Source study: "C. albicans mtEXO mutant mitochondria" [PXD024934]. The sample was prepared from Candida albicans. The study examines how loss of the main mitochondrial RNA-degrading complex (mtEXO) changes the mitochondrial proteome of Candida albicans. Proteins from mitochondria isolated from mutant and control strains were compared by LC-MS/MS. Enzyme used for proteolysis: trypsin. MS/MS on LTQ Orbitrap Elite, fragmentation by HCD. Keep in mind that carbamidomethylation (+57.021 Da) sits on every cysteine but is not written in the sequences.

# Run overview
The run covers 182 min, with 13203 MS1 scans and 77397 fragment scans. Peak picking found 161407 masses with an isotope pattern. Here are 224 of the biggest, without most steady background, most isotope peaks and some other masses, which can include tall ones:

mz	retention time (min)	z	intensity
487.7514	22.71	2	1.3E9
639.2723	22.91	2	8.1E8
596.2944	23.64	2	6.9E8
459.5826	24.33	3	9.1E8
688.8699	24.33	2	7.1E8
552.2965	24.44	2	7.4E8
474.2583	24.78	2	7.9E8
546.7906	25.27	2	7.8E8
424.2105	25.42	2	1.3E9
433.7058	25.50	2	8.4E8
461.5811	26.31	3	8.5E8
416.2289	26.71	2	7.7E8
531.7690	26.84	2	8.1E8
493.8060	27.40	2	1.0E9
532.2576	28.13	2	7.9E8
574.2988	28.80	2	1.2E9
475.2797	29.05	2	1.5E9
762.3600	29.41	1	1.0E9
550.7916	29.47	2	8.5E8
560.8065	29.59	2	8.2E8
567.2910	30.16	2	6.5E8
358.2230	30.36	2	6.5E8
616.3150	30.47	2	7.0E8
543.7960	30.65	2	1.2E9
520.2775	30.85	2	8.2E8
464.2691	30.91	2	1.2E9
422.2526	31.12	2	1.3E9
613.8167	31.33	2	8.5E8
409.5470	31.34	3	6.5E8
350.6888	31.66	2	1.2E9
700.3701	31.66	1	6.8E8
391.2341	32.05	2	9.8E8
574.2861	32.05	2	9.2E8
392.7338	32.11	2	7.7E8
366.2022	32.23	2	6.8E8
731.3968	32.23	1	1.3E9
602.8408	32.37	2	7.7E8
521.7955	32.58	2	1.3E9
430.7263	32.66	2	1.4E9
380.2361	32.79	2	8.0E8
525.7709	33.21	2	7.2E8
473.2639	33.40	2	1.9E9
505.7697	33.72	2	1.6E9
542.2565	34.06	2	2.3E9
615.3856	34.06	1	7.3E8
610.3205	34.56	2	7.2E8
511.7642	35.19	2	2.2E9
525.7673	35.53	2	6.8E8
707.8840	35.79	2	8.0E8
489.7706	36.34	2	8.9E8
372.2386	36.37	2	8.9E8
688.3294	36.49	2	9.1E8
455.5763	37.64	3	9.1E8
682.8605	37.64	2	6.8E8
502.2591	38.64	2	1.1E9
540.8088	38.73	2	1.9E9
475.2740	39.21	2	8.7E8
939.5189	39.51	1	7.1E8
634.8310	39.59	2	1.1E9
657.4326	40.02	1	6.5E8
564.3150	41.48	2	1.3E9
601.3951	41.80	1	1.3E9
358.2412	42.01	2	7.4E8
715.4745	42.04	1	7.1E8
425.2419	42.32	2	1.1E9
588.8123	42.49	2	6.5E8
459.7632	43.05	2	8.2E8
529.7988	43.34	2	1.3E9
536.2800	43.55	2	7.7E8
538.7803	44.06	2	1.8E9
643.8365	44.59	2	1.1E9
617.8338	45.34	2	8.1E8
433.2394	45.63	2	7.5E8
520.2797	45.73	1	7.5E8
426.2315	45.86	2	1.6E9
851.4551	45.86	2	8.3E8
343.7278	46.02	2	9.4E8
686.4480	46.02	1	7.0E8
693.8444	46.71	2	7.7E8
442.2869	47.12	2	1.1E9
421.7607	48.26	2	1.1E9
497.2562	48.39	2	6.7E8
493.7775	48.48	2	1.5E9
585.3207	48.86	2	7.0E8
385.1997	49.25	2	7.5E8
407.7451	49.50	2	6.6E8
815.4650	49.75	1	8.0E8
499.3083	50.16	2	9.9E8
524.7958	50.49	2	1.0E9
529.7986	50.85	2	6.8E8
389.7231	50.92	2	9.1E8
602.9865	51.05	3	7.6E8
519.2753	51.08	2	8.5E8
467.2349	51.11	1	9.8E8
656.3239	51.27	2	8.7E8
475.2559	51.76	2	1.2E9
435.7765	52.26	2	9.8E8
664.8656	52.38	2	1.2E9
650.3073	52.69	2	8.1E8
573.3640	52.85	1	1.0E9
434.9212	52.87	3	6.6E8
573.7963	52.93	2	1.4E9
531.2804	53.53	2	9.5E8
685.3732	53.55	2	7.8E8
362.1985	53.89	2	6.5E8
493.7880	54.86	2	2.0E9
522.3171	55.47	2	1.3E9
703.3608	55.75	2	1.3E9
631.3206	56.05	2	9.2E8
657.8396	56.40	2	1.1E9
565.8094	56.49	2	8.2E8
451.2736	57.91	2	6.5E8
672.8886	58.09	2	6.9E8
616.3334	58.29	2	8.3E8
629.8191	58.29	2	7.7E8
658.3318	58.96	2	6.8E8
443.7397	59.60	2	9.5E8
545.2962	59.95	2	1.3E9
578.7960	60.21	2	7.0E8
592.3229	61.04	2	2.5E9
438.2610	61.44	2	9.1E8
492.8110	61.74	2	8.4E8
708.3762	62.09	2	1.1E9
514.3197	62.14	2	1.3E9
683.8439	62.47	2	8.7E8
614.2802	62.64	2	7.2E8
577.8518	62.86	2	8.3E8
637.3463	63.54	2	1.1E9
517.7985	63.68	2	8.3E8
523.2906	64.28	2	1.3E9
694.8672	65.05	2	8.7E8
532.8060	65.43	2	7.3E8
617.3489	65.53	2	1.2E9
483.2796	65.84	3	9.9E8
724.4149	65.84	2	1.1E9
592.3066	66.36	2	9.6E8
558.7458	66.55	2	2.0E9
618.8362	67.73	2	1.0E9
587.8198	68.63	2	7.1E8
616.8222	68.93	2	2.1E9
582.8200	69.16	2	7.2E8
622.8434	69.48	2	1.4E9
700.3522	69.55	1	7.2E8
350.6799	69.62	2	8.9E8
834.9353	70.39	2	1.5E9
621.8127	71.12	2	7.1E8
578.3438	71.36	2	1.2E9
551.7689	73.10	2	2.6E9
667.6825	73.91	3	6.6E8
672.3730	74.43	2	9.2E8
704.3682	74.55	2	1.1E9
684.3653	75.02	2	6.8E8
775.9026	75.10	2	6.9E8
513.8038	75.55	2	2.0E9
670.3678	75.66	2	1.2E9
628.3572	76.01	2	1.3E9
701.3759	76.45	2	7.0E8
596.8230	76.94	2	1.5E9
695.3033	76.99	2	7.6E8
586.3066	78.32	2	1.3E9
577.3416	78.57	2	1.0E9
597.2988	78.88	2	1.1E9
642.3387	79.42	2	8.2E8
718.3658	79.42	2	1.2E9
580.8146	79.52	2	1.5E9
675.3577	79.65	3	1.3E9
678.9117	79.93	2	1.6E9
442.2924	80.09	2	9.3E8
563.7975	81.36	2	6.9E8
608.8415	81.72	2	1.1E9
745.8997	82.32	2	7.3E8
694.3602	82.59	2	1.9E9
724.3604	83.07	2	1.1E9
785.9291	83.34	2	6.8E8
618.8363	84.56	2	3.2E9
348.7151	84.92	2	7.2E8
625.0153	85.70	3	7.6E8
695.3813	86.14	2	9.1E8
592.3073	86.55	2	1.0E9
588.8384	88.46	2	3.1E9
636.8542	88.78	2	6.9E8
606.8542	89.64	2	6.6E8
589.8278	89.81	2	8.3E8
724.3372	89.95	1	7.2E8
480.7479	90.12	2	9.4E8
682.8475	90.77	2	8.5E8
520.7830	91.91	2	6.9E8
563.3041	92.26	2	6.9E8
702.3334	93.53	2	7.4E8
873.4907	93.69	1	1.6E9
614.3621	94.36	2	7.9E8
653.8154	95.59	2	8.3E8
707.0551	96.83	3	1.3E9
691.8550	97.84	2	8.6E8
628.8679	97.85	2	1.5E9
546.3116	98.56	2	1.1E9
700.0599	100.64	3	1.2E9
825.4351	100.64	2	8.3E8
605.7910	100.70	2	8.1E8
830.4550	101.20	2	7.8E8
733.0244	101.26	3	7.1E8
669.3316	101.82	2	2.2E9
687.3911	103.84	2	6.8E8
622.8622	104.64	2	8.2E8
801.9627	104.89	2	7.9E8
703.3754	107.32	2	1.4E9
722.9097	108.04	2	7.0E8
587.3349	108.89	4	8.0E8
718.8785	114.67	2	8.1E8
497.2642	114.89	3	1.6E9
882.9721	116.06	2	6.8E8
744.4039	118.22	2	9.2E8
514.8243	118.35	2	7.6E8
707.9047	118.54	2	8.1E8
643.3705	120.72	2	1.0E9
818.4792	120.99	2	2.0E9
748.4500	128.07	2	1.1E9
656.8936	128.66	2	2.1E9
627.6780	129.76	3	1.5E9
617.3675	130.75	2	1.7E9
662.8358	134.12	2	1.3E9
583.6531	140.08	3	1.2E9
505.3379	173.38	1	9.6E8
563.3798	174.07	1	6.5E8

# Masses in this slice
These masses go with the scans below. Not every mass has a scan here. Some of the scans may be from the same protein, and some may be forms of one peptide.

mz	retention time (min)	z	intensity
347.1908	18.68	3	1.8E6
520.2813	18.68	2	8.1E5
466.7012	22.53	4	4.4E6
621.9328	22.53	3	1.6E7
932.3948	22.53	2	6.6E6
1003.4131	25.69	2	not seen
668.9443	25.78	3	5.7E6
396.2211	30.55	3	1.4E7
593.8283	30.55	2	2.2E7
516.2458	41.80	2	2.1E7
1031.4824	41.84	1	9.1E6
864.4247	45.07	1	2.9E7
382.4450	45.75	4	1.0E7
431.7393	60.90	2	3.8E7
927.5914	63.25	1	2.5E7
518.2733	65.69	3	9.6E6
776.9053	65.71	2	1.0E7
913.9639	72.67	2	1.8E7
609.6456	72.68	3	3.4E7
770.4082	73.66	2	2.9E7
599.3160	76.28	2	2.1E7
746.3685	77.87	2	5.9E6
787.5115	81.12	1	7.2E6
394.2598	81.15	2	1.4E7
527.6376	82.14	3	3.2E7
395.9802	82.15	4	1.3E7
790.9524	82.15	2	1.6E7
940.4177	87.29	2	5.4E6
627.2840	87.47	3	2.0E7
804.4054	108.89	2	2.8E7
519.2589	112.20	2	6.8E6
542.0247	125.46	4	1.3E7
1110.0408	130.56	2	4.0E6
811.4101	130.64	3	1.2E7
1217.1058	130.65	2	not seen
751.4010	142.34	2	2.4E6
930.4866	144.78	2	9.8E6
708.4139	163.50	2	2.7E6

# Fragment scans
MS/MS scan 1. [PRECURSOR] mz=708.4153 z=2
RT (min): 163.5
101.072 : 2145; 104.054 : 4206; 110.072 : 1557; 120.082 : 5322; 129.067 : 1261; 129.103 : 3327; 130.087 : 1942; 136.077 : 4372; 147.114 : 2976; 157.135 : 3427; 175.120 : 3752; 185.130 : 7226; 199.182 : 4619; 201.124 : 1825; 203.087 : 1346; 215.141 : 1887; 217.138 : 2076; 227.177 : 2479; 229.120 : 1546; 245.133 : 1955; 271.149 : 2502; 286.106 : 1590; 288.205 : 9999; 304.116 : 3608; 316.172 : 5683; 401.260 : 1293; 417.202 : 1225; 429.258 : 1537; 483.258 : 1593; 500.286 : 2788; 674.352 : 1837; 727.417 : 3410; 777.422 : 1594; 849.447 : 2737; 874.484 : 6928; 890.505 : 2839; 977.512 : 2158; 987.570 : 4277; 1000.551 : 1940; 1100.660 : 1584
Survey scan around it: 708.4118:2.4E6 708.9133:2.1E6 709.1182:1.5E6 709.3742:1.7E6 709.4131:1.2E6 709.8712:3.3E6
Assignments: y1 +R 175.120, y2 +I 288.205, y4 +PD 500.286, y6 +NI 727.417, y7 +F 874.484, y8 +L 987.570, y9 +L 1100.660, b2 +IA 185.130, b3 +M 316.172, b4 +L 429.258, y4-NH3 483.258, a2 157.135, a4 401.260, int(LL-CO) 199.182, int(DI-CO) 201.124, int(AM) 203.087, int(ML-CO) 217.138, int(LL) 227.177, int(DI) 229.120, int(ML) 245.133, imm. M 104.054, imm. F 120.082
Candidate: IAMLLFNIPDIR
Reliability: strong
Source protein: Phenylalanine--tRNA ligase, mitochondrial (MSF1, Q5AD28)

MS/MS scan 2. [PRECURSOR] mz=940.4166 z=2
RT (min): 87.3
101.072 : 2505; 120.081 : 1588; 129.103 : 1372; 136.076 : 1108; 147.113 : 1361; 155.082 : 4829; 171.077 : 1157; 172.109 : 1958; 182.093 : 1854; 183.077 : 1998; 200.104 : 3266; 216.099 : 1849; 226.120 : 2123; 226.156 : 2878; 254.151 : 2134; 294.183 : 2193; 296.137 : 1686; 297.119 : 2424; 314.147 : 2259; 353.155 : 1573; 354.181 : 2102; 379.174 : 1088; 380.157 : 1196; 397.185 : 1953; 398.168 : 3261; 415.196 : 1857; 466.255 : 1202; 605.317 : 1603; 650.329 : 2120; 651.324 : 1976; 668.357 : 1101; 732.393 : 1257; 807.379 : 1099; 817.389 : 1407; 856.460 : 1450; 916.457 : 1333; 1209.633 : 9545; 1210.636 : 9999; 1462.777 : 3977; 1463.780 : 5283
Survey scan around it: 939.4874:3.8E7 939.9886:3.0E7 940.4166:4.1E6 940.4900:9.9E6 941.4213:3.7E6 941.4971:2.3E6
Assignments: y4 466.255, y7 +PED 807.379, imm. F 120.081, imm. Y 136.076
Candidate: YENFDSLGFPEDHPGR
Reliability: weak
Source protein: Phenylalanine--tRNA ligase, mitochondrial (MSF1, Q5AD28), if the peptide is right
Probably co-isolated: QANTPGVPQQTSFQVFK, charge 2, m/z 938.99; its peaks: y1 147.113, b2 200.104, y2 294.183, b3 314.147, b4 415.196, y7 856.460, y10 1209.633, y13 1462.777

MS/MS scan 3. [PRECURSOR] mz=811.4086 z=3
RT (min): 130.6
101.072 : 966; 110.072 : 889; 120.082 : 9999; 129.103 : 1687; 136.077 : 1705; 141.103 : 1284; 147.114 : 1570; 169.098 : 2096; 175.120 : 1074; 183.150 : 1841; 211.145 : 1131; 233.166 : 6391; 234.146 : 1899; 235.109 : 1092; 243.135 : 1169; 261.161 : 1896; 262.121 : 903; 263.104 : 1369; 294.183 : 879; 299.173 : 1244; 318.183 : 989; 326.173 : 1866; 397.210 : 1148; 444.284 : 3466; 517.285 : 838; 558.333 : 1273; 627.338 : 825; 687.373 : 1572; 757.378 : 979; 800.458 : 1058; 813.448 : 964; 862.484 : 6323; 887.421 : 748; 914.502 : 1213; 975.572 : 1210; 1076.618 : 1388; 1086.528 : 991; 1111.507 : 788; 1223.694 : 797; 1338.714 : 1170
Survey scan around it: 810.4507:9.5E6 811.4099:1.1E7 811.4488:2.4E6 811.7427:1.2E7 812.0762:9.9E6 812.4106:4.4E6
Assignments: y1 +K 147.114, y2 +S 234.146, y4 +PL 444.284, y5 +N 558.333, y6 +E 687.373, y7 +I 800.458, y8 +N 914.502, y19(2+) 1086.528, b2 +IF 261.161, b3 +G 318.183, b8 887.421, y1-H2O 129.103, a2 233.166, int(PL-CO) 183.150, int(PL) 211.145, int(DF-CO) 235.109, int(IE) 243.135, int(FN) 262.121, int(DF) 263.104, int(GIQ) 299.173, imm. Q 101.072, imm. H 110.072, imm. F 120.082
Candidate: IFGFNNHGIQQDFNIENPLSK
Reliability: very strong
Source protein: Phosphatidylinositol 4-phosphate-binding protein (GGA2, A0A1D8PCX6)

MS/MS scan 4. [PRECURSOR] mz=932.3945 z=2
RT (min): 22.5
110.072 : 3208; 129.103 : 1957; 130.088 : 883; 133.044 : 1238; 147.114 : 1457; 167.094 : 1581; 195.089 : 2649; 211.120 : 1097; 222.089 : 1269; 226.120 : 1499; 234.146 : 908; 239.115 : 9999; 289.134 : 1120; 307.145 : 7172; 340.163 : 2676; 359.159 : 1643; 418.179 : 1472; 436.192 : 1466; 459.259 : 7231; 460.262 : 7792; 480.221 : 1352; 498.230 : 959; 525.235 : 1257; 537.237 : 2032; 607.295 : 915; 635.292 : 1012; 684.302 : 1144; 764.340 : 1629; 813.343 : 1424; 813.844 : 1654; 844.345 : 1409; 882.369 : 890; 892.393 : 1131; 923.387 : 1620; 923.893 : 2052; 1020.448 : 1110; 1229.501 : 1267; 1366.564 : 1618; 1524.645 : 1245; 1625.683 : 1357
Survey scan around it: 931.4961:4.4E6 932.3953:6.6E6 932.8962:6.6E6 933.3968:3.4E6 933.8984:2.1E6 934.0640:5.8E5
Assignments: y1 +K 147.114, y2 +C 307.145, y3 +E 436.192, y4 +T 537.237, y5 +F 684.302, y6 +C 844.345, y9 +EQQ 1229.501, y10 +H 1366.564, y12 +SA 1524.645, y13 +T 1625.683, y13(2+) 813.343, b2 +TH 239.115, b3 +T 340.163, b5 +SA 498.230, b6 +H 635.292, b7 +E 764.340, b8 +Q 892.393, b9 +Q 1020.448, y1-H2O 129.103, y1-NH3 130.088, y2-H2O 289.134, y3-H2O 418.179, b5-H2O 480.221, a2 211.120, a6 607.295, precursor-H2O(2+) 923.387, precursor-NH3(2+) 923.893, imm. H 110.072, imm. C(cam) 133.044, y13(2+) 13C 813.844
Candidate: THTSAHEQQCFTECK
Reliability: very strong
Source protein: Phenylalanine--tRNA ligase, mitochondrial (MSF1, Q5AD28)

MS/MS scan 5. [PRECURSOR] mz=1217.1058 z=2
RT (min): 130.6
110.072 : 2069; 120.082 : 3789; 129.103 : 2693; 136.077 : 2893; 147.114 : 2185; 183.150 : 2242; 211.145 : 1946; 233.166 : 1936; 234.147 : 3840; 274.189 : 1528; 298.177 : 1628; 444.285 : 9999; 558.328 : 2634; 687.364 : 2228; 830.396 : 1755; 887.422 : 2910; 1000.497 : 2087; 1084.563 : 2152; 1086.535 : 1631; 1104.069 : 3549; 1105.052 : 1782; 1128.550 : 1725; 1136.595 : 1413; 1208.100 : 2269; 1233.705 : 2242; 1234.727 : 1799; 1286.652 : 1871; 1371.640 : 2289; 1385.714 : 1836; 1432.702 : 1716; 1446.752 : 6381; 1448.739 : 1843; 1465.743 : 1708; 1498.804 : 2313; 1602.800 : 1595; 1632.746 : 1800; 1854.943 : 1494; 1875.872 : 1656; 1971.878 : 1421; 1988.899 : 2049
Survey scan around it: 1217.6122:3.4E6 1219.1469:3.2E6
Assignments: y1 +K 147.114, y2 +S 234.147, y4 +PL 444.285, y5 +N 558.328, y6 +E 687.364, y12 1432.702, y14 +GI 1602.800, y19(2+) 1086.535, b7 830.396, b8 +G 887.422, b9 +I 1000.497, b10 +Q 1128.550, b12 +QD 1371.640, b14 +FN 1632.746, b17 +IEN 1988.899, y1-H2O 129.103, y11-H2O 1286.652, b17-NH3 1971.878, a2 233.166, precursor-NH3(2+) 1208.100, int(PL-CO) 183.150, int(PL) 211.145, int(PLS) 298.177, imm. H 110.072, imm. F 120.082
Candidate: IFGFNNHGIQQDFNIENPLSK as its M+1 isotope
Reliability: very strong
Source protein: Phosphatidylinositol 4-phosphate-binding protein (GGA2, A0A1D8PCX6)

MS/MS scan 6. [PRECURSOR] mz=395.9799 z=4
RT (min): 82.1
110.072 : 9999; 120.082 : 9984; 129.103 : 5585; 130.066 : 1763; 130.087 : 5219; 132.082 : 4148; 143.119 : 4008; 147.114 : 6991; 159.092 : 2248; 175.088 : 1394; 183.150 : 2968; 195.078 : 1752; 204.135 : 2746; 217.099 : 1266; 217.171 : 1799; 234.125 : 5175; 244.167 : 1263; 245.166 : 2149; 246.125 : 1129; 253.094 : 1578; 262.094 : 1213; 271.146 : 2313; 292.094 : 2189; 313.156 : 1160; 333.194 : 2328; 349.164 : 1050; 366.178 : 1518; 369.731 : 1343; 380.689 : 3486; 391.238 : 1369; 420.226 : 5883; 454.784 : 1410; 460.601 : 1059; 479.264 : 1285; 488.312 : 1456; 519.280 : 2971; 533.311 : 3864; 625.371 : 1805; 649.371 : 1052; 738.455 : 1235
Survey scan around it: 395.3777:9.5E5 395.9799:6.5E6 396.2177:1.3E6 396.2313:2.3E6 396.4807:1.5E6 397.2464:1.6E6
Assignments: y1 +K 147.114, y4 +DLI 488.312, y5 +H 625.371, y6 +L 738.455, y6(2+) 369.731, y8(2+) +GI 454.784, y1-H2O 129.103, y1-NH3 130.087, b2-NH3 195.078, int(PNH) 349.164, int(LHD) 366.178, int(ILHD) 479.264, imm. H 110.072
Candidate: NPNHPIGILHDLIK
Reliability: strong
Source protein: Phenylalanine--tRNA ligase, mitochondrial (MSF1, Q5AD28)

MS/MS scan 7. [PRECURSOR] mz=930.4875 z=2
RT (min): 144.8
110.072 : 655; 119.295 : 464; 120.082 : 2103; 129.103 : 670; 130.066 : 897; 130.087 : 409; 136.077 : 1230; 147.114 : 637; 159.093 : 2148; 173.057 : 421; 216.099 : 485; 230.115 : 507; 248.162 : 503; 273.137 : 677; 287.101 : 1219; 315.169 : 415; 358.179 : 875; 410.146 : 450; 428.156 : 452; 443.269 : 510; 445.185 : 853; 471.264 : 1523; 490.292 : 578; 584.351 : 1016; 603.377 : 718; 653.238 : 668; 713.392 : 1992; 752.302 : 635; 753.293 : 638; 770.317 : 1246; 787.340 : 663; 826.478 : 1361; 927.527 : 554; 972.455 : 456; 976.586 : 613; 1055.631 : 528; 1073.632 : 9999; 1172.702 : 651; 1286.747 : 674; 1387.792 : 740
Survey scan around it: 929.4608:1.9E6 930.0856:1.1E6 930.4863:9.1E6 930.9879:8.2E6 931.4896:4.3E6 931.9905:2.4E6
Assignments: y1 +K 147.114, y2 +T 248.162, y4 +EL 490.292, y5 +L 603.377, y8 +PYI 976.586, y9 +P 1073.632, y10 +V 1172.702, y11 +N 1286.747, y12 +T 1387.792, b2 +GD 173.057, b3 +N 287.101, b7 787.340, y1-H2O 129.103, y1-NH3 130.087, b7-NH3 770.317, int(TN) 216.099, int(TNV) 315.169, int(PPY) 358.179, int(PPYI) 471.264, int(PPYIL) 584.351, int(PPYILE) 713.392, imm. Y 136.077, imm. W 159.093
Candidate: GDNWTNVPPYILELTK
Reliability: very strong
Source protein: Phenylalanine--tRNA ligase, mitochondrial (MSF1, Q5AD28)

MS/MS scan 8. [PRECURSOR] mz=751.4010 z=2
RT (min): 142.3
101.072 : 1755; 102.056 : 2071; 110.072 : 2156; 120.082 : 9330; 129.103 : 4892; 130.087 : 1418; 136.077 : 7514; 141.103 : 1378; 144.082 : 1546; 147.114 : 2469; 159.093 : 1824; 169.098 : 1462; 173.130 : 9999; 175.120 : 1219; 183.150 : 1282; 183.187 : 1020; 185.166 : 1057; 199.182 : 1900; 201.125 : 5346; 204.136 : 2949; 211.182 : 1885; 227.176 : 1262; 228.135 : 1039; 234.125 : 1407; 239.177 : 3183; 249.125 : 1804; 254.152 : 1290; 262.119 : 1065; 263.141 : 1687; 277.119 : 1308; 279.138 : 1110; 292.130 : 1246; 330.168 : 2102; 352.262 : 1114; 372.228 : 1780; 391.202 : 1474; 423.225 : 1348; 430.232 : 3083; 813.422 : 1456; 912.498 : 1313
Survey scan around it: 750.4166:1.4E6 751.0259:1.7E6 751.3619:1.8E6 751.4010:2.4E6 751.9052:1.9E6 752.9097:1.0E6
Assignments: y1 +K 147.114, y3 +FE 423.225, y6 +YQV 813.422, y7 +V 912.498, b2 +TV 201.125, b3 +E 330.168, y1-H2O 129.103, y1-NH3 130.087, a2 173.130, int(QV) 228.135, int(EF-CO) 249.125, int(VY) 263.141, int(EF) 277.119, int(YQ) 292.130, int(VYQ) 391.202, imm. Q 101.072, imm. E 102.056, imm. F 120.082, imm. Y 136.077
Candidate: TVEFIVYQVFEK
Reliability: very strong
Source protein: Phenylalanine--tRNA ligase, mitochondrial (MSF1, Q5AD28)

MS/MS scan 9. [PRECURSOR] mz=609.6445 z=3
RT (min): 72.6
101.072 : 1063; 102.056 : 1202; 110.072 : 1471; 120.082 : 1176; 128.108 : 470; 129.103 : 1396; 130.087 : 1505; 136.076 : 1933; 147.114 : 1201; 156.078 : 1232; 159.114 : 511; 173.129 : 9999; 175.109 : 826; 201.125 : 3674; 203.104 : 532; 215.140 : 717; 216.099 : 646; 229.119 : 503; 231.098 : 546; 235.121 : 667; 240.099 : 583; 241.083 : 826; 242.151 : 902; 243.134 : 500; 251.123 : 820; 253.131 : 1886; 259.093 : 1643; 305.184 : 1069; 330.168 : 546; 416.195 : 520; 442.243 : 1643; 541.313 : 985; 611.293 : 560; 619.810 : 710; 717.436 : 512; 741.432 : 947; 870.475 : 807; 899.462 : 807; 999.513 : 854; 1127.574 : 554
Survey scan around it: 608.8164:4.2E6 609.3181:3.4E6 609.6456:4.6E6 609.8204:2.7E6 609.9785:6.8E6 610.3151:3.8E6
Assignments: y1 +K 147.114, y3 +SA 305.184, y4 +H 442.243, y5 +V 541.313, y7 +SI 741.432, y8 +E 870.475, y9 +E 999.513, y10 +Q 1127.574, b2 +SL 201.125, b3 +E 330.168, y1-H2O 129.103, y1-NH3 130.087, y11-NH3(2+) 619.810, a2 173.129, int(LE-CO) 215.140, int(EE-CO) 231.098, int(EE-H2O) 241.083, int(LQ) 242.151, int(LE) 243.134, int(EE) 259.093, imm. Q 101.072, imm. E 102.056, imm. H 110.072
Candidate: SLEELQQEESIVHSAK
Reliability: very strong
Source protein: Phosphatidylinositol 4-phosphate-binding protein (GGA2, A0A1D8PCX6)

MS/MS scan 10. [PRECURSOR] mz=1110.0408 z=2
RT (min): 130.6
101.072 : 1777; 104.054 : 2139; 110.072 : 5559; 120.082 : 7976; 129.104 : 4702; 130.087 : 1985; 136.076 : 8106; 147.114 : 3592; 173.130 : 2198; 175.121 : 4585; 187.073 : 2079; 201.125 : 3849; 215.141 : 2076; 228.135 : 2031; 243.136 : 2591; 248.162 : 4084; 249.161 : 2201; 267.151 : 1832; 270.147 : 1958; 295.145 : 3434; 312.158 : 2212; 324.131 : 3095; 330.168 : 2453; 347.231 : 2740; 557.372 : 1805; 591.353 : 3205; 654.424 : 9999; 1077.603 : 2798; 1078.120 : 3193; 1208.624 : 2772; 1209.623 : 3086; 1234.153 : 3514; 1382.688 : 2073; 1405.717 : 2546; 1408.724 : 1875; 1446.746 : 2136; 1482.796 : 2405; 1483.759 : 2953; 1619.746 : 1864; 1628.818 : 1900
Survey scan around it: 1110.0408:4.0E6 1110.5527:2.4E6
Assignments: y1 +K 147.114, y2 +T 248.162, y3 +V 347.231, y5 +PI 557.372, y6 +P 654.424, y10 1208.624, y12 +TV 1408.724, y14 +GY 1628.818, y1-H2O 129.104, y1-NH3 130.087, b3-H2O 270.147, imm. M 104.054, imm. F 120.082, imm. Y 136.076, y10 13C 1209.623
Candidate: TSVN[Deamidated]GMGYTVYEDFPPIVTK
Reliability: strong
Source protein: Phenylalanine--tRNA ligase, mitochondrial (MSF1, Q5AD28)

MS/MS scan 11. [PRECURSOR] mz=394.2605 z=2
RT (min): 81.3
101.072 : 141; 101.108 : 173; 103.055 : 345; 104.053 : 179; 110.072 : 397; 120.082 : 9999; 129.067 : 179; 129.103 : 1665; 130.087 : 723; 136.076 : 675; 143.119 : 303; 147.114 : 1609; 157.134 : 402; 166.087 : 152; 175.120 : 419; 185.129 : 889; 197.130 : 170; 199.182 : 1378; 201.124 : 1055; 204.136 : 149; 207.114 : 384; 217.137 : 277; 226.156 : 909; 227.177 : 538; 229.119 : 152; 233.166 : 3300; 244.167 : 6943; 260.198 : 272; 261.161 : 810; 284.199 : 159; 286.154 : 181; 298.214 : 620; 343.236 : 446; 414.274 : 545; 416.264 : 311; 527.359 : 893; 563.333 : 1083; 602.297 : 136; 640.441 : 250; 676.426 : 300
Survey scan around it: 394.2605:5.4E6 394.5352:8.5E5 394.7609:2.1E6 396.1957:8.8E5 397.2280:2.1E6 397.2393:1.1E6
Assignments: y1 +K 147.114, y2 +P 244.167, y3 +V 343.236, y4 +A 414.274, y5 +I 527.359, y6 +L 640.441, b2 +FL 261.161, y1-H2O 129.103, y1-NH3 130.087, y2-H2O 226.156, a2 233.166, int(IA-CO) 157.134, int(IA) 185.129, int(VP) 197.130, int(LI-CO) 199.182, int(LI) 227.177, int(IAV) 284.199, int(LIA) 298.214, imm. K 101.108, imm. F 120.082
Candidate: FLIAVPK
Reliability: very strong
Source protein: Phosphatidylinositol 4-phosphate-binding protein (GGA2, A0A1D8PCX6)

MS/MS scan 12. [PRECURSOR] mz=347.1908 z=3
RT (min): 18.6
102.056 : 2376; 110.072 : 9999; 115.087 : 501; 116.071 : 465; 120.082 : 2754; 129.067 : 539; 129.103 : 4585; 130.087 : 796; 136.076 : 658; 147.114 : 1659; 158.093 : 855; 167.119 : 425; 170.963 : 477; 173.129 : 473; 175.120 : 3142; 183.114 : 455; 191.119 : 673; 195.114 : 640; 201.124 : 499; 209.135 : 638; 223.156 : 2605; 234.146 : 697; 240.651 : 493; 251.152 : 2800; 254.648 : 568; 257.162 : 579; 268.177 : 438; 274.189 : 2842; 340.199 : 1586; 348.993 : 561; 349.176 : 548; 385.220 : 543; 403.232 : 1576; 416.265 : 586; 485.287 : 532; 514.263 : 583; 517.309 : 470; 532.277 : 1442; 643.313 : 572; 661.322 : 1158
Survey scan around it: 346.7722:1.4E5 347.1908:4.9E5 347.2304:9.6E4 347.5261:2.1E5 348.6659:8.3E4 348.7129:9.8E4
Assignments: y1 +R 175.120, y2 +V 274.189, y3 +E 403.232, y4 +E 532.277, y5 +E 661.322, b2 +HL 251.152, b4(2+) +KE 254.648, y1-NH3 158.093, y2-NH3 257.162, y3-H2O 385.220, y4-H2O 514.263, y5-H2O 643.313, a2 223.156, imm. E 102.056, imm. H 110.072
Candidate: HLKEEEVR
Reliability: very strong
Source protein: Phenylalanine--tRNA ligase, mitochondrial (MSF1, Q5AD28)

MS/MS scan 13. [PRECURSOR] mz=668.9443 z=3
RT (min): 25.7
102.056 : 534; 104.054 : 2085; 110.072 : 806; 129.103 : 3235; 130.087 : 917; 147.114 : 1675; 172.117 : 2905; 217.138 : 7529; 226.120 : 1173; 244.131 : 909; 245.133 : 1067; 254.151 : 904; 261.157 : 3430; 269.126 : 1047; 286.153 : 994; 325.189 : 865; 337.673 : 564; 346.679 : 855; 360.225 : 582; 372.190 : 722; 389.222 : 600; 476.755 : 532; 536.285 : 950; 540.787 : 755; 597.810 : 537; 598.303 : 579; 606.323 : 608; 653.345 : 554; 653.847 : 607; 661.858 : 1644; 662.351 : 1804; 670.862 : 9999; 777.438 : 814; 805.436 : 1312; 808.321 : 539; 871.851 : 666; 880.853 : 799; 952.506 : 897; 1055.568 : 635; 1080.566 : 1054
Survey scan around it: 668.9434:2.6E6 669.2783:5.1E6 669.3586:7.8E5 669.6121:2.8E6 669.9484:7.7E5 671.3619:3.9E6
Assignments: y1 +K 147.114, y2 +N 261.157, y3 +V 360.225, y15(2+) 880.853, b2 +MI 245.133, y1-H2O 129.103, y1-NH3 130.087, y2-NH3 244.131, y15-H2O(2+) 871.851, a2 217.138, imm. E 102.056, imm. M 104.054, imm. H 110.072
Candidate: MIEQSSDHDDNEEDVNK
Reliability: strong
Source protein: Phosphatidylinositol 4-phosphate-binding protein (GGA2, A0A1D8PCX6)

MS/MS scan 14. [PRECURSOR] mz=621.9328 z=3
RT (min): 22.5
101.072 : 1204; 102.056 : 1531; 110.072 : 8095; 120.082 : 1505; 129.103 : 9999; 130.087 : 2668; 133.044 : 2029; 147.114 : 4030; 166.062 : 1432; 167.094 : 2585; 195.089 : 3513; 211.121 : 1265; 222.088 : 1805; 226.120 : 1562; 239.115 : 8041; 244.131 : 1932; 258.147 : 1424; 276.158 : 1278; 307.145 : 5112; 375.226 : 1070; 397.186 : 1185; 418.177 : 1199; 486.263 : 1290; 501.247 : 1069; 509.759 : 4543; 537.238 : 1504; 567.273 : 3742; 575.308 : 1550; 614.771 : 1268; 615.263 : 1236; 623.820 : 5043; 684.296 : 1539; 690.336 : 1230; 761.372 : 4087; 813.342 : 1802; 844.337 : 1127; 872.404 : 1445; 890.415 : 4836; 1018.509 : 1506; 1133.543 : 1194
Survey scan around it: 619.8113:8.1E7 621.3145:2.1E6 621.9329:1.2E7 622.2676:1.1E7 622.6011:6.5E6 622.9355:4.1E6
Same neutral mass as scan 4, at another charge and at about the same time. The peaks in common include scan 4's b2, y1, y2, y4, y6 and y13(2+).
Assignments: y1 +K 147.114, y2 +C 307.145, y4 +TE 537.238, y6 +CF 844.337, y13(2+) 813.342, b2 +TH 239.115, y1-H2O 129.103, y1-NH3 130.087, y3-H2O 418.177, a2 211.121, int(HTSA) 397.186, imm. Q 101.072, imm. E 102.056, imm. H 110.072, imm. F 120.082, imm. C(cam) 133.044
Candidate: THTSAHEQQCFTECK
Reliability: strong
Source protein: Phenylalanine--tRNA ligase, mitochondrial (MSF1, Q5AD28)

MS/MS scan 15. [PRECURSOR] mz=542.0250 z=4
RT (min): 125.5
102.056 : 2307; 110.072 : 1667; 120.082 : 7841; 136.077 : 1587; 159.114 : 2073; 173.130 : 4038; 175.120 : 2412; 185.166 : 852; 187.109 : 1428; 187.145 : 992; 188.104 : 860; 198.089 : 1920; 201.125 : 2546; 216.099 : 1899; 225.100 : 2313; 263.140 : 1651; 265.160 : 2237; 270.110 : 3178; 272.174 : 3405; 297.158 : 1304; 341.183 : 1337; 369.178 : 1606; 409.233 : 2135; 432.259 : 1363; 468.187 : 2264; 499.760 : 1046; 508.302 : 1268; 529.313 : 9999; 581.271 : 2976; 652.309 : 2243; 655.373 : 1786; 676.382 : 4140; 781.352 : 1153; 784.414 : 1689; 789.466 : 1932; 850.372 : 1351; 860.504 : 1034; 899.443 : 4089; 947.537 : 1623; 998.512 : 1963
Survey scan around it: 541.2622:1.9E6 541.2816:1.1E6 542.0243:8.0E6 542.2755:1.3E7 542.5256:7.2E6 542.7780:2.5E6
Assignments: y1 +R 175.120, y2 +P 272.174, y3 +H 409.233, y4 +V 508.302, y5 +F 655.373, y6 +E 784.414, y7 +D 899.443, y8 +V 998.512, y8(2+) 499.760, b2 +SH 225.100, b5 +AGD 468.187, b6 +L 581.271, b7 +A 652.309, b8 +E 781.352, b9-H2O 850.372, int(SV-CO) 159.114, int(SL-CO) 173.130, int(SV) 187.109, int(SL) 201.125, imm. E 102.056, imm. H 110.072, imm. F 120.082
Candidate: SHAGDLAESVSLVDEFVHPR
Reliability: very strong
Source protein: Phenylalanine--tRNA ligase, mitochondrial (MSF1, Q5AD28)

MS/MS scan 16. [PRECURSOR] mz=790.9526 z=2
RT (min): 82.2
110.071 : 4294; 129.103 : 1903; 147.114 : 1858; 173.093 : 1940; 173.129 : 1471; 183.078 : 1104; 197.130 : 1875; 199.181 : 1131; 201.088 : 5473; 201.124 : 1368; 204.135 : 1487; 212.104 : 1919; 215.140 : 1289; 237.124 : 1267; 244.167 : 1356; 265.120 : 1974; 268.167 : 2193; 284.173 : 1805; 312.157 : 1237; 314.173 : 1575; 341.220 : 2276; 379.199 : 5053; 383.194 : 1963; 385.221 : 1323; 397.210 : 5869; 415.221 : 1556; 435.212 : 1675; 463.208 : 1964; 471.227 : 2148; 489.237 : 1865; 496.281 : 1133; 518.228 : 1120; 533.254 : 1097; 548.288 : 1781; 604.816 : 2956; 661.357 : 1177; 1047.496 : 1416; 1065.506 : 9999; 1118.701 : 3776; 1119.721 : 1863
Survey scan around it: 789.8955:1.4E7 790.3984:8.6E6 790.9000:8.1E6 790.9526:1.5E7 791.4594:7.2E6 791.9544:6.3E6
Assignments: y1 +K 147.114, y10 1118.701, b2 +NP 212.104, b4 +NH 463.208, b11(2+) 604.816, b12(2+) +L 661.357, y1-H2O 129.103, a4 435.212, imm. H 110.071
Candidate: NPNHPIGILHDLIK
Reliability: strong
Source protein: Phenylalanine--tRNA ligase, mitochondrial (MSF1, Q5AD28)
Probably co-isolated: EAITVPSAFDYTHK, charge 2, m/z 789.90; its peaks: b2 201.088, y2 284.173, b3 314.173, y3 385.221, b4 415.221, y4 548.288, y9 1065.506

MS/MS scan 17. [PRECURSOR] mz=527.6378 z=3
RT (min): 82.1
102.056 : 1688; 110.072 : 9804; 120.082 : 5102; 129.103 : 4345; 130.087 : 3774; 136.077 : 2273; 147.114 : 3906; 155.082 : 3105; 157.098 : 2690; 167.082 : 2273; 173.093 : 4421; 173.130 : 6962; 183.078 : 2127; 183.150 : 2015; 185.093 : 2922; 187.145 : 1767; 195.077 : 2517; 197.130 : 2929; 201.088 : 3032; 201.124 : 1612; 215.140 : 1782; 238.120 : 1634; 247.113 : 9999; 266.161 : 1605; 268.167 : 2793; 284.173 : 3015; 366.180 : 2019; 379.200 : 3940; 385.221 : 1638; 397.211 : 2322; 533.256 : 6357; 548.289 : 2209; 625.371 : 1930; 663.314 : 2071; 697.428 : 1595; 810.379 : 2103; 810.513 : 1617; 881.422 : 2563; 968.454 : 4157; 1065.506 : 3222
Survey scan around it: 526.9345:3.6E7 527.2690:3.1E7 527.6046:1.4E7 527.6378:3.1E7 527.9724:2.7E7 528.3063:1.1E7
Assignments: y1 +K 147.114, y3(2+) +LI 187.145, y5 +HD 625.371, y1-H2O 129.103, y1-NH3 130.087, b2-NH3 195.077, imm. H 110.072
Candidate: NPNHPIGILHDLIK
Reliability: weak
Source protein: Phenylalanine--tRNA ligase, mitochondrial (MSF1, Q5AD28), if the peptide is right
Probably co-isolated: EAITVPSAFDYTHK, charge 3, m/z 526.93; its peaks: b2 201.088, y2 284.173, y3 385.221, y5 663.314, y6 810.379, y8 968.454, y9 1065.506

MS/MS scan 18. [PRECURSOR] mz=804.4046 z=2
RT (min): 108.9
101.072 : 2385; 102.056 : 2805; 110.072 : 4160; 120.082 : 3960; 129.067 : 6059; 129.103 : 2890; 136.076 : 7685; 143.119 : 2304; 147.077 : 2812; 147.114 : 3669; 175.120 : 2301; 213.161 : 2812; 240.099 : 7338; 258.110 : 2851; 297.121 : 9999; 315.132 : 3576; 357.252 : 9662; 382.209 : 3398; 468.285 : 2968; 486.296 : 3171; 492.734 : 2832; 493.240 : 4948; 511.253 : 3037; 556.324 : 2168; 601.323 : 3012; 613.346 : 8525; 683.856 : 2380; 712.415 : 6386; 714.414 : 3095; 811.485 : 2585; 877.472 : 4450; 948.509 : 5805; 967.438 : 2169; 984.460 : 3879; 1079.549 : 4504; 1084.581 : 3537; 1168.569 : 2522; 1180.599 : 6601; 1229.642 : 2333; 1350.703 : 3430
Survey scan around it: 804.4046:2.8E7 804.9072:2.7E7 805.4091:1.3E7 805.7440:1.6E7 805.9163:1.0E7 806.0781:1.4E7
Assignments: y1 +K 147.114, y3 +PL 357.252, y4 +E 486.296, y5 +D 601.323, y6 +L 714.414, y7 +Y 877.472, y8 +A 948.509, y9 +M 1079.549, y10 +T 1180.599, y12 +GL 1350.703, b2 +EQ 258.110, b3 +G 315.132, y1-H2O 129.103, y4-H2O 468.285, b2-H2O 240.099, b3-H2O 297.121, b5-H2O 511.253, a1 102.056, imm. Q 101.072, imm. Y 136.076
Candidate: EQGLTMAYLDEPLK
Reliability: very strong
Source protein: Phenylalanine--tRNA ligase, mitochondrial (MSF1, Q5AD28)

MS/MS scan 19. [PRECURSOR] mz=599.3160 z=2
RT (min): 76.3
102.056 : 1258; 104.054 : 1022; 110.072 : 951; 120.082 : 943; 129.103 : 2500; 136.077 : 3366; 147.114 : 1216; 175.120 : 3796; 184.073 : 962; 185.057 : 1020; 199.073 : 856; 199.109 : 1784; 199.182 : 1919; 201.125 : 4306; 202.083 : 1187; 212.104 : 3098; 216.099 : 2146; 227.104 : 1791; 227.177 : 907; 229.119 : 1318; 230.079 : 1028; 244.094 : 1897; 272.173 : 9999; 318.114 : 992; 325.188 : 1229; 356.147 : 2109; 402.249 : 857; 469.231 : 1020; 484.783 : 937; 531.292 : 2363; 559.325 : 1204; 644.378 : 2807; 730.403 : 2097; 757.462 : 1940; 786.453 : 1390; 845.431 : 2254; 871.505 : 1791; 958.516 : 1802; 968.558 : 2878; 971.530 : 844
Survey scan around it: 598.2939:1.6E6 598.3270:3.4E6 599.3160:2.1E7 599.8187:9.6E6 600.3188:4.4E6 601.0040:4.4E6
Assignments: y1 +R 175.120, y3 +NI 402.249, y4 +E 531.292, y5 +L 644.378, y6 +L 757.462, y7 +N 871.505, y8 +P 968.558, y8(2+) 484.783, b2 +ND 230.079, a2 202.083, int(PNL) 325.188, imm. E 102.056
Candidate: NDPNLLENIR
Reliability: very strong
Source protein: Phenylalanine--tRNA ligase, mitochondrial (MSF1, Q5AD28)

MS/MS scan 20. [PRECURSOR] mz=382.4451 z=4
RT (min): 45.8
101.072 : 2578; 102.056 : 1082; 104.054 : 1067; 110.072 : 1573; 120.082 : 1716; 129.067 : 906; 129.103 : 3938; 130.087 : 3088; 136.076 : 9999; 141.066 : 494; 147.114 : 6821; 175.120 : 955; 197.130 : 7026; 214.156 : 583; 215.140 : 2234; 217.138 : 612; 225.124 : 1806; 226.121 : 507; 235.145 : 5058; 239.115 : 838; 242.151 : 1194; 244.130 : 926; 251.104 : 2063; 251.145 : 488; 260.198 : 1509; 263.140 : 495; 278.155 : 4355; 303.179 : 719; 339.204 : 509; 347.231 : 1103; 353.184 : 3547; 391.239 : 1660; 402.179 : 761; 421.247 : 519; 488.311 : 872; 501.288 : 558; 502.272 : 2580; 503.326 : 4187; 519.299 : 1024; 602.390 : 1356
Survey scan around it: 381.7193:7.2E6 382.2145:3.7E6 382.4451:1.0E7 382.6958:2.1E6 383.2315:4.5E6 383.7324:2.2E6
Assignments: y1 +R 175.120, y3 +GA 303.179, b2 +TH 239.115, b3 +Y 402.179, imm. Q 101.072, imm. E 102.056, imm. H 110.072, imm. F 120.082, imm. Y 136.076
Candidate: THYPAFHQLEGAR
Reliability: weak
Source protein: Phenylalanine--tRNA ligase, mitochondrial (MSF1, Q5AD28), if the peptide is right

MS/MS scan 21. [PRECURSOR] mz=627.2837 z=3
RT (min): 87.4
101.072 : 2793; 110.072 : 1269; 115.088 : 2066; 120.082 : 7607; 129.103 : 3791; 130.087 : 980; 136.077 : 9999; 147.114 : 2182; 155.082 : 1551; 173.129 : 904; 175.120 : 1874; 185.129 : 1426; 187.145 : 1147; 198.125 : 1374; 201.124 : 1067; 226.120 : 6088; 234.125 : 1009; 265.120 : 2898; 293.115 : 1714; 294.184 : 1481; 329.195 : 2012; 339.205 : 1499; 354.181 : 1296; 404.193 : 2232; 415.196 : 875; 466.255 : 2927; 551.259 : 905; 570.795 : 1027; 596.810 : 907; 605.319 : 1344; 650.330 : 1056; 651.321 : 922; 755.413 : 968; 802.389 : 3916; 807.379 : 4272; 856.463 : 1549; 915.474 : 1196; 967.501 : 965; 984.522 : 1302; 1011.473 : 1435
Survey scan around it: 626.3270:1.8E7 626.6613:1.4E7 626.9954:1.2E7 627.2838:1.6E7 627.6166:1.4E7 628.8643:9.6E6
Assignments: y1 +R 175.120, y3 +PG 329.195, y4 +H 466.255, y7 +PED 807.379, y7(2+) 404.193, y9 +GF 1011.473, b2 +YE 293.115, a2 265.120, int(PG) 155.082, int(SL-CO) 173.129, int(SL) 201.124, imm. H 110.072, imm. F 120.082, imm. Y 136.077
Candidate: YENFDSLGFPEDHPGR
Reliability: strong
Source protein: Phenylalanine--tRNA ligase, mitochondrial (MSF1, Q5AD28)
Probably co-isolated: QANTPGVPQQTSFQVFK, charge 3, m/z 626.33; its peaks: y1 147.114, y2 294.184, b4 415.196, y6 755.413, y7 856.463, y8 984.522

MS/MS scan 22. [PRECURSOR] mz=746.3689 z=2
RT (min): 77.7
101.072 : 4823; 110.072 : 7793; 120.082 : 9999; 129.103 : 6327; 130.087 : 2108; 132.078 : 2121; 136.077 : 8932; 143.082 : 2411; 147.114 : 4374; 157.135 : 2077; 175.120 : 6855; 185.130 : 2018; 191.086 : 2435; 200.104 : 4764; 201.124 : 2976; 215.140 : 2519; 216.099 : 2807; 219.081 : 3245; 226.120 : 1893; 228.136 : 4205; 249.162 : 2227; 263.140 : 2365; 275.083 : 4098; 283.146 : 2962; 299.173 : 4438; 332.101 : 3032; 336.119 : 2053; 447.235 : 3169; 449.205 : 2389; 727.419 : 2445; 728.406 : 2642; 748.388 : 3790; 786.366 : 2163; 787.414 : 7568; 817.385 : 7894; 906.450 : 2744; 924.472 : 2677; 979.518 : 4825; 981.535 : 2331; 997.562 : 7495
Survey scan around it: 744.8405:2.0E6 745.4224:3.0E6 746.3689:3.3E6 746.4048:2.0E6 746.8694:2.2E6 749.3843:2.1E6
Assignments: y1 +R 175.120, y8 997.562, b2 +NC 275.083, b3 +G 332.101, imm. Q 101.072, imm. H 110.072, imm. F 120.082, imm. Y 136.077
Candidate: NCGYPFHLQISR
Reliability: strong
Source protein: Phosphatidylinositol 4-phosphate-binding protein (GGA2, A0A1D8PCX6)

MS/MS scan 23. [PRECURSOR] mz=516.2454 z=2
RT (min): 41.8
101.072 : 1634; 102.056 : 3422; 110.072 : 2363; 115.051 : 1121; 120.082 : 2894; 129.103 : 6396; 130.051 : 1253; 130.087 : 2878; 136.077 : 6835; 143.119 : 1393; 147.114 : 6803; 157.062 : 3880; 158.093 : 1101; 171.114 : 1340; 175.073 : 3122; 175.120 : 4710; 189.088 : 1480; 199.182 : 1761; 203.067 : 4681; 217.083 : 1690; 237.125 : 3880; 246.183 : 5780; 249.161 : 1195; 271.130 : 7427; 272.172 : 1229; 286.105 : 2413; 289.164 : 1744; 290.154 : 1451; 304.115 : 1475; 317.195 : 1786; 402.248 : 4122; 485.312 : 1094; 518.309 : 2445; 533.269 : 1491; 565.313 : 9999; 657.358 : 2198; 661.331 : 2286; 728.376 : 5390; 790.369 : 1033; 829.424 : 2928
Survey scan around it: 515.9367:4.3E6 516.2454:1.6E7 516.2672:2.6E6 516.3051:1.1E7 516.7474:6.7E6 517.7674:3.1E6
Assignments: y1 +R 175.120, y2 +N 289.164, y3 +L 402.248, y4 +Y 565.313, y5 +Y 728.376, y6 +T 829.424, b2 +SD 203.067, b3 +T 304.115, y1-NH3 158.093, b3-H2O 286.105, a2 175.073, imm. Y 136.077
Candidate: SDTYYLNR
Reliability: very strong
Source protein: Phenylalanine--tRNA ligase, mitochondrial (MSF1, Q5AD28)

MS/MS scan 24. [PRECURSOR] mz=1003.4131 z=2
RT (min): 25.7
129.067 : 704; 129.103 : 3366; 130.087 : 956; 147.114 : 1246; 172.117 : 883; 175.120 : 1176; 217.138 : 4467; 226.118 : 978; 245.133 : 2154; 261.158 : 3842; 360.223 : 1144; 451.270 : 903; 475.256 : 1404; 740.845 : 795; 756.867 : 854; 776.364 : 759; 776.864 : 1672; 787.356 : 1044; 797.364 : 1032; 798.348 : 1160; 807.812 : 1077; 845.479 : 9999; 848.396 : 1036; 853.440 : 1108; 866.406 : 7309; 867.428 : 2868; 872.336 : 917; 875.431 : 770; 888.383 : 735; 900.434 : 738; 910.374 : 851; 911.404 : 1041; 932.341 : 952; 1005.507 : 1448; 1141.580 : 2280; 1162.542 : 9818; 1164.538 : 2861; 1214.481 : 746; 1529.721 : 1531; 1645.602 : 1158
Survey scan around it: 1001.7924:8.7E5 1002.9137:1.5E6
Assignments: y1 +K 147.114, y2 +N 261.158, y3 +V 360.223, y4 +D 475.256, b2 +MI 245.133, b14 1645.602, y1-H2O 129.103, y1-NH3 130.087, y14-NH3(2+) 807.812, y15-NH3(2+) 872.336, b8-H2O 910.374, a2 217.138
Candidate: MIEQSSDHDDNEEDVNK as its M+1 isotope
Reliability: strong
Source protein: Phosphatidylinositol 4-phosphate-binding protein (GGA2, A0A1D8PCX6)

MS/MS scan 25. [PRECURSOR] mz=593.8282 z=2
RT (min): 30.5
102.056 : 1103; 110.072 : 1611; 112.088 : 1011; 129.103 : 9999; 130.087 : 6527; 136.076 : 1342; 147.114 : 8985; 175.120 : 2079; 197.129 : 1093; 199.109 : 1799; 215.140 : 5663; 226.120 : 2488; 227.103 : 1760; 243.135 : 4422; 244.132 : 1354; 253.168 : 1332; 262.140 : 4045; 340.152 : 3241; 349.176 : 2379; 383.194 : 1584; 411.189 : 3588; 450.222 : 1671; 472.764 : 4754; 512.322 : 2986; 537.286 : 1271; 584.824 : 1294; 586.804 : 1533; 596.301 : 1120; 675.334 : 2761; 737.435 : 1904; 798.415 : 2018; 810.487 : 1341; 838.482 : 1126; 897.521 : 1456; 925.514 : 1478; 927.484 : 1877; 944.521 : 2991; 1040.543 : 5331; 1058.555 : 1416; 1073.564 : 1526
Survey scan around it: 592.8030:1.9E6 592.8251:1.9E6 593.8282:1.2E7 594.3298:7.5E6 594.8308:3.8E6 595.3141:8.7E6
Assignments: y1 +K 147.114, y2 +D 262.140, y3 +S 349.176, y4 +T 450.222, y6 +PQ 675.334, y8 +LR 944.521, y8(2+) 472.764, y9 +E 1073.564, y9(2+) 537.286, b2 +LE 243.135, b4 +LR 512.322, b6 +PQ 737.435, b7 +T 838.482, b8 +S 925.514, b9 +D 1040.543, y1-H2O 129.103, y1-NH3 130.087, y2-H2O 244.132, a2 215.140, a7 810.487, a8 897.521, precursor-H2O(2+) 584.824, int(PQ) 226.120, imm. E 102.056, imm. R-NH3 112.088
Candidate: LELRPQTSDK
Reliability: very strong
Source protein: Phosphatidylinositol 4-phosphate-binding protein (GGA2, A0A1D8PCX6)

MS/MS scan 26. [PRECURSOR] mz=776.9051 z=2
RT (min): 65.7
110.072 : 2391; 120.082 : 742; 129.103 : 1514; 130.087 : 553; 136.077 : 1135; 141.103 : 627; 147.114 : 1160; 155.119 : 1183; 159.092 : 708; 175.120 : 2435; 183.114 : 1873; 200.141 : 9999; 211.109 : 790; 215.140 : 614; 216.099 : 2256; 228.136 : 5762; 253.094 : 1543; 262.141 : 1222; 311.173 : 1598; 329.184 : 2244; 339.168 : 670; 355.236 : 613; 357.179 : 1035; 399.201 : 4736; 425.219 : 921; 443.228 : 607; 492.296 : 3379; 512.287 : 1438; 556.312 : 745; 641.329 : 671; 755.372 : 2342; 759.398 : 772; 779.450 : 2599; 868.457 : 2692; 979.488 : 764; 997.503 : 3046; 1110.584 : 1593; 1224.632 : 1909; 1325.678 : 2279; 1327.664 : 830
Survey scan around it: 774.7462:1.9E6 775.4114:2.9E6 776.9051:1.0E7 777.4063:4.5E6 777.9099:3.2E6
Assignments: y1 +K 147.114, y2 +D 262.141, y3 +H 399.201, y4 +I 512.287, y5 +E 641.329, y6 +N 755.372, y7 +I 868.457, y8 +E 997.503, y9 +L 1110.584, y10 +N 1224.632, y11 +T 1325.678, b2 +NL 228.136, b3 +T 329.184, b4 +N 443.228, b5 +L 556.312, y1-H2O 129.103, y1-NH3 130.087, y8-H2O 979.488, b2-NH3 211.109, b3-H2O 311.173, b4-H2O 425.219, a2 200.141, int(LT) 215.140, int(TN) 216.099, int(HD) 253.094, int(NLE-H2O) 339.168, int(NLE) 357.179, imm. H 110.072
Candidate: NLTNLEINEIHDK
Reliability: very strong
Source protein: Phenylalanine--tRNA ligase, mitochondrial (MSF1, Q5AD28)

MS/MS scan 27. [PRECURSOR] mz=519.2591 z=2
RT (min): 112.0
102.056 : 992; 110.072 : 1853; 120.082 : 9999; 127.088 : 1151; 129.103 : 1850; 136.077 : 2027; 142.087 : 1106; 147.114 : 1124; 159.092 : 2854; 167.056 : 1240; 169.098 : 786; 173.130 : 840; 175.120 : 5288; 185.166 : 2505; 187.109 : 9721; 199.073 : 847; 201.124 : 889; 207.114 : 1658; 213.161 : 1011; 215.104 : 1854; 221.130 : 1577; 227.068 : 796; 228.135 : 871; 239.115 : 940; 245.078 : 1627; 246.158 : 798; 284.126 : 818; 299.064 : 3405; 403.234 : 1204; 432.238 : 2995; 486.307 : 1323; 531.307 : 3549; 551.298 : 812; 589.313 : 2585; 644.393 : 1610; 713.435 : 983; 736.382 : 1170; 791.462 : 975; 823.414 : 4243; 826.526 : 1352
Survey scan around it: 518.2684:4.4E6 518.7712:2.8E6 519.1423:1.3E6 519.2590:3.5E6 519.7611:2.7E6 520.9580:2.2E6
Assignments: y1 +R 175.120, y3 +LD 403.234, y4 +W 589.313, y5 +F 736.382, y6 +S 823.414, b2 +DV 215.104, b3-H2O 284.126, a2 187.109, imm. F 120.082, imm. W 159.092
Candidate: DVSFWLDR
Reliability: very strong
Source protein: Phenylalanine--tRNA ligase, mitochondrial (MSF1, Q5AD28)

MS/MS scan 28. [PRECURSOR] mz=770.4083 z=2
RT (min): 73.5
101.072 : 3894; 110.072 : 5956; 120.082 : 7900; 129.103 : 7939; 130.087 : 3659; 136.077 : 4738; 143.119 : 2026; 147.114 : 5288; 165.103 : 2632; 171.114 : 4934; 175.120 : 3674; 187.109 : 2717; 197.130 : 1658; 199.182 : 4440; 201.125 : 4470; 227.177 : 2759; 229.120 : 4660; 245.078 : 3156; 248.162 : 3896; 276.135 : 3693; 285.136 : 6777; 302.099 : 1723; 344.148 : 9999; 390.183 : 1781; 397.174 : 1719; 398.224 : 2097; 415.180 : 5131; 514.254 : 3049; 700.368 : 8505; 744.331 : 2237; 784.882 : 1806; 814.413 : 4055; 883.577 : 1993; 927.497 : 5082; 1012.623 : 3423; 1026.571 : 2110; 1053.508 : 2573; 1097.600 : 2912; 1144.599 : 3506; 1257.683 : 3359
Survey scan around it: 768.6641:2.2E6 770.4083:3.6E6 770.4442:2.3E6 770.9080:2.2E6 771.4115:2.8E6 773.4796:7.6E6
Assignments: y1 +K 147.114, y6 700.368, y7 +N 814.413, y8 +L 927.497, y9 +V 1026.571, y10 +A 1097.600, b2 +VE 229.120, b3 +D 344.148, b5 +VA 514.254, y1-H2O 129.103, y1-NH3 130.087, a2 201.125
Candidate: VEDVAVLNPNDNLK
Reliability: very strong
Source protein: Phosphatidylinositol 4-phosphate-binding protein (GGA2, A0A1D8PCX6)

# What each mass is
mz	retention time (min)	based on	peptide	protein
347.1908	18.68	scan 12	HLKEEEVR	MSF1
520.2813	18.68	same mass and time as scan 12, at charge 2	HLKEEEVR	MSF1
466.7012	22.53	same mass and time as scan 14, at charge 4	THTSAHEQQCFTECK	MSF1
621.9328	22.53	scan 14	THTSAHEQQCFTECK	MSF1
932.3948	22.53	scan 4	THTSAHEQQCFTECK	MSF1
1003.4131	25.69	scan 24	MIEQSSDHDDNEEDVNK as its M+1 isotope	GGA2
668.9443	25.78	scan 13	MIEQSSDHDDNEEDVNK	GGA2
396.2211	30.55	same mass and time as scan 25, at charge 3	LELRPQTSDK	GGA2
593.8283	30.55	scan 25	LELRPQTSDK	GGA2
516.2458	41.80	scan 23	SDTYYLNR	MSF1
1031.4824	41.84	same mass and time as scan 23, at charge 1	SDTYYLNR	MSF1
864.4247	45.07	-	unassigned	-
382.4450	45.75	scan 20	THYPAFHQLEGAR (only a guess)	MSF1, if the peptide is right
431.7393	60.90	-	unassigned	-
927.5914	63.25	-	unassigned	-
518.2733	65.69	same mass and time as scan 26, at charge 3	NLTNLEINEIHDK	MSF1
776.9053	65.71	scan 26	NLTNLEINEIHDK	MSF1
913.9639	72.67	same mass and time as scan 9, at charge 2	SLEELQQEESIVHSAK	GGA2
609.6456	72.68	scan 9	SLEELQQEESIVHSAK	GGA2
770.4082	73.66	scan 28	VEDVAVLNPNDNLK	GGA2
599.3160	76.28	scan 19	NDPNLLENIR	MSF1
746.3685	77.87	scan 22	NCGYPFHLQISR	GGA2
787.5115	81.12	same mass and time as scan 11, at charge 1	FLIAVPK	GGA2
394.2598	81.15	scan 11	FLIAVPK	GGA2
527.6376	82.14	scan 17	NPNHPIGILHDLIK (uncertain)	MSF1, if the peptide is right
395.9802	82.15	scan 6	NPNHPIGILHDLIK	MSF1
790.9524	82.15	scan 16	NPNHPIGILHDLIK	MSF1
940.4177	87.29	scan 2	YENFDSLGFPEDHPGR (uncertain)	MSF1, if the peptide is right
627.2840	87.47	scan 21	YENFDSLGFPEDHPGR	MSF1
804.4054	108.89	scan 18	EQGLTMAYLDEPLK	MSF1
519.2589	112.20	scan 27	DVSFWLDR	MSF1
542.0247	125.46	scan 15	SHAGDLAESVSLVDEFVHPR	MSF1
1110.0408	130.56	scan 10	TSVN[Deamidated]GMGYTVYEDFPPIVTK	MSF1
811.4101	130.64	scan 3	IFGFNNHGIQQDFNIENPLSK	GGA2
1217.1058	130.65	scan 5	IFGFNNHGIQQDFNIENPLSK as its M+1 isotope	GGA2
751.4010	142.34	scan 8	TVEFIVYQVFEK	MSF1
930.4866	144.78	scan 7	GDNWTNVPPYILELTK	MSF1
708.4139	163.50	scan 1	IAMLLFNIPDIR	MSF1

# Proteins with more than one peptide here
- Scans 1, 4, 6, 7, 8, 10, 12, 14, 15, 16, 18, 19, 21, 23, 26 and 27: 14 peptides of Phenylalanine--tRNA ligase, mitochondrial (MSF1, Q5AD28). These scans cover residues 36-51, 57-106, 109-116, 122-136, 172-181, 212-219, 228-239, 246-259, 319-330, 363-370, 383-402 and 420-432 of its 446 residues. Scans 2, 17 and 20 may belong here too.
- Scans 3, 5, 9, 11, 13, 22, 24, 25 and 28: 7 peptides of Phosphatidylinositol 4-phosphate-binding protein (GGA2, A0A1D8PCX6). These scans cover residues 81-92, 161-190, 281-297, 518-524 and 528-558 of its 584 residues.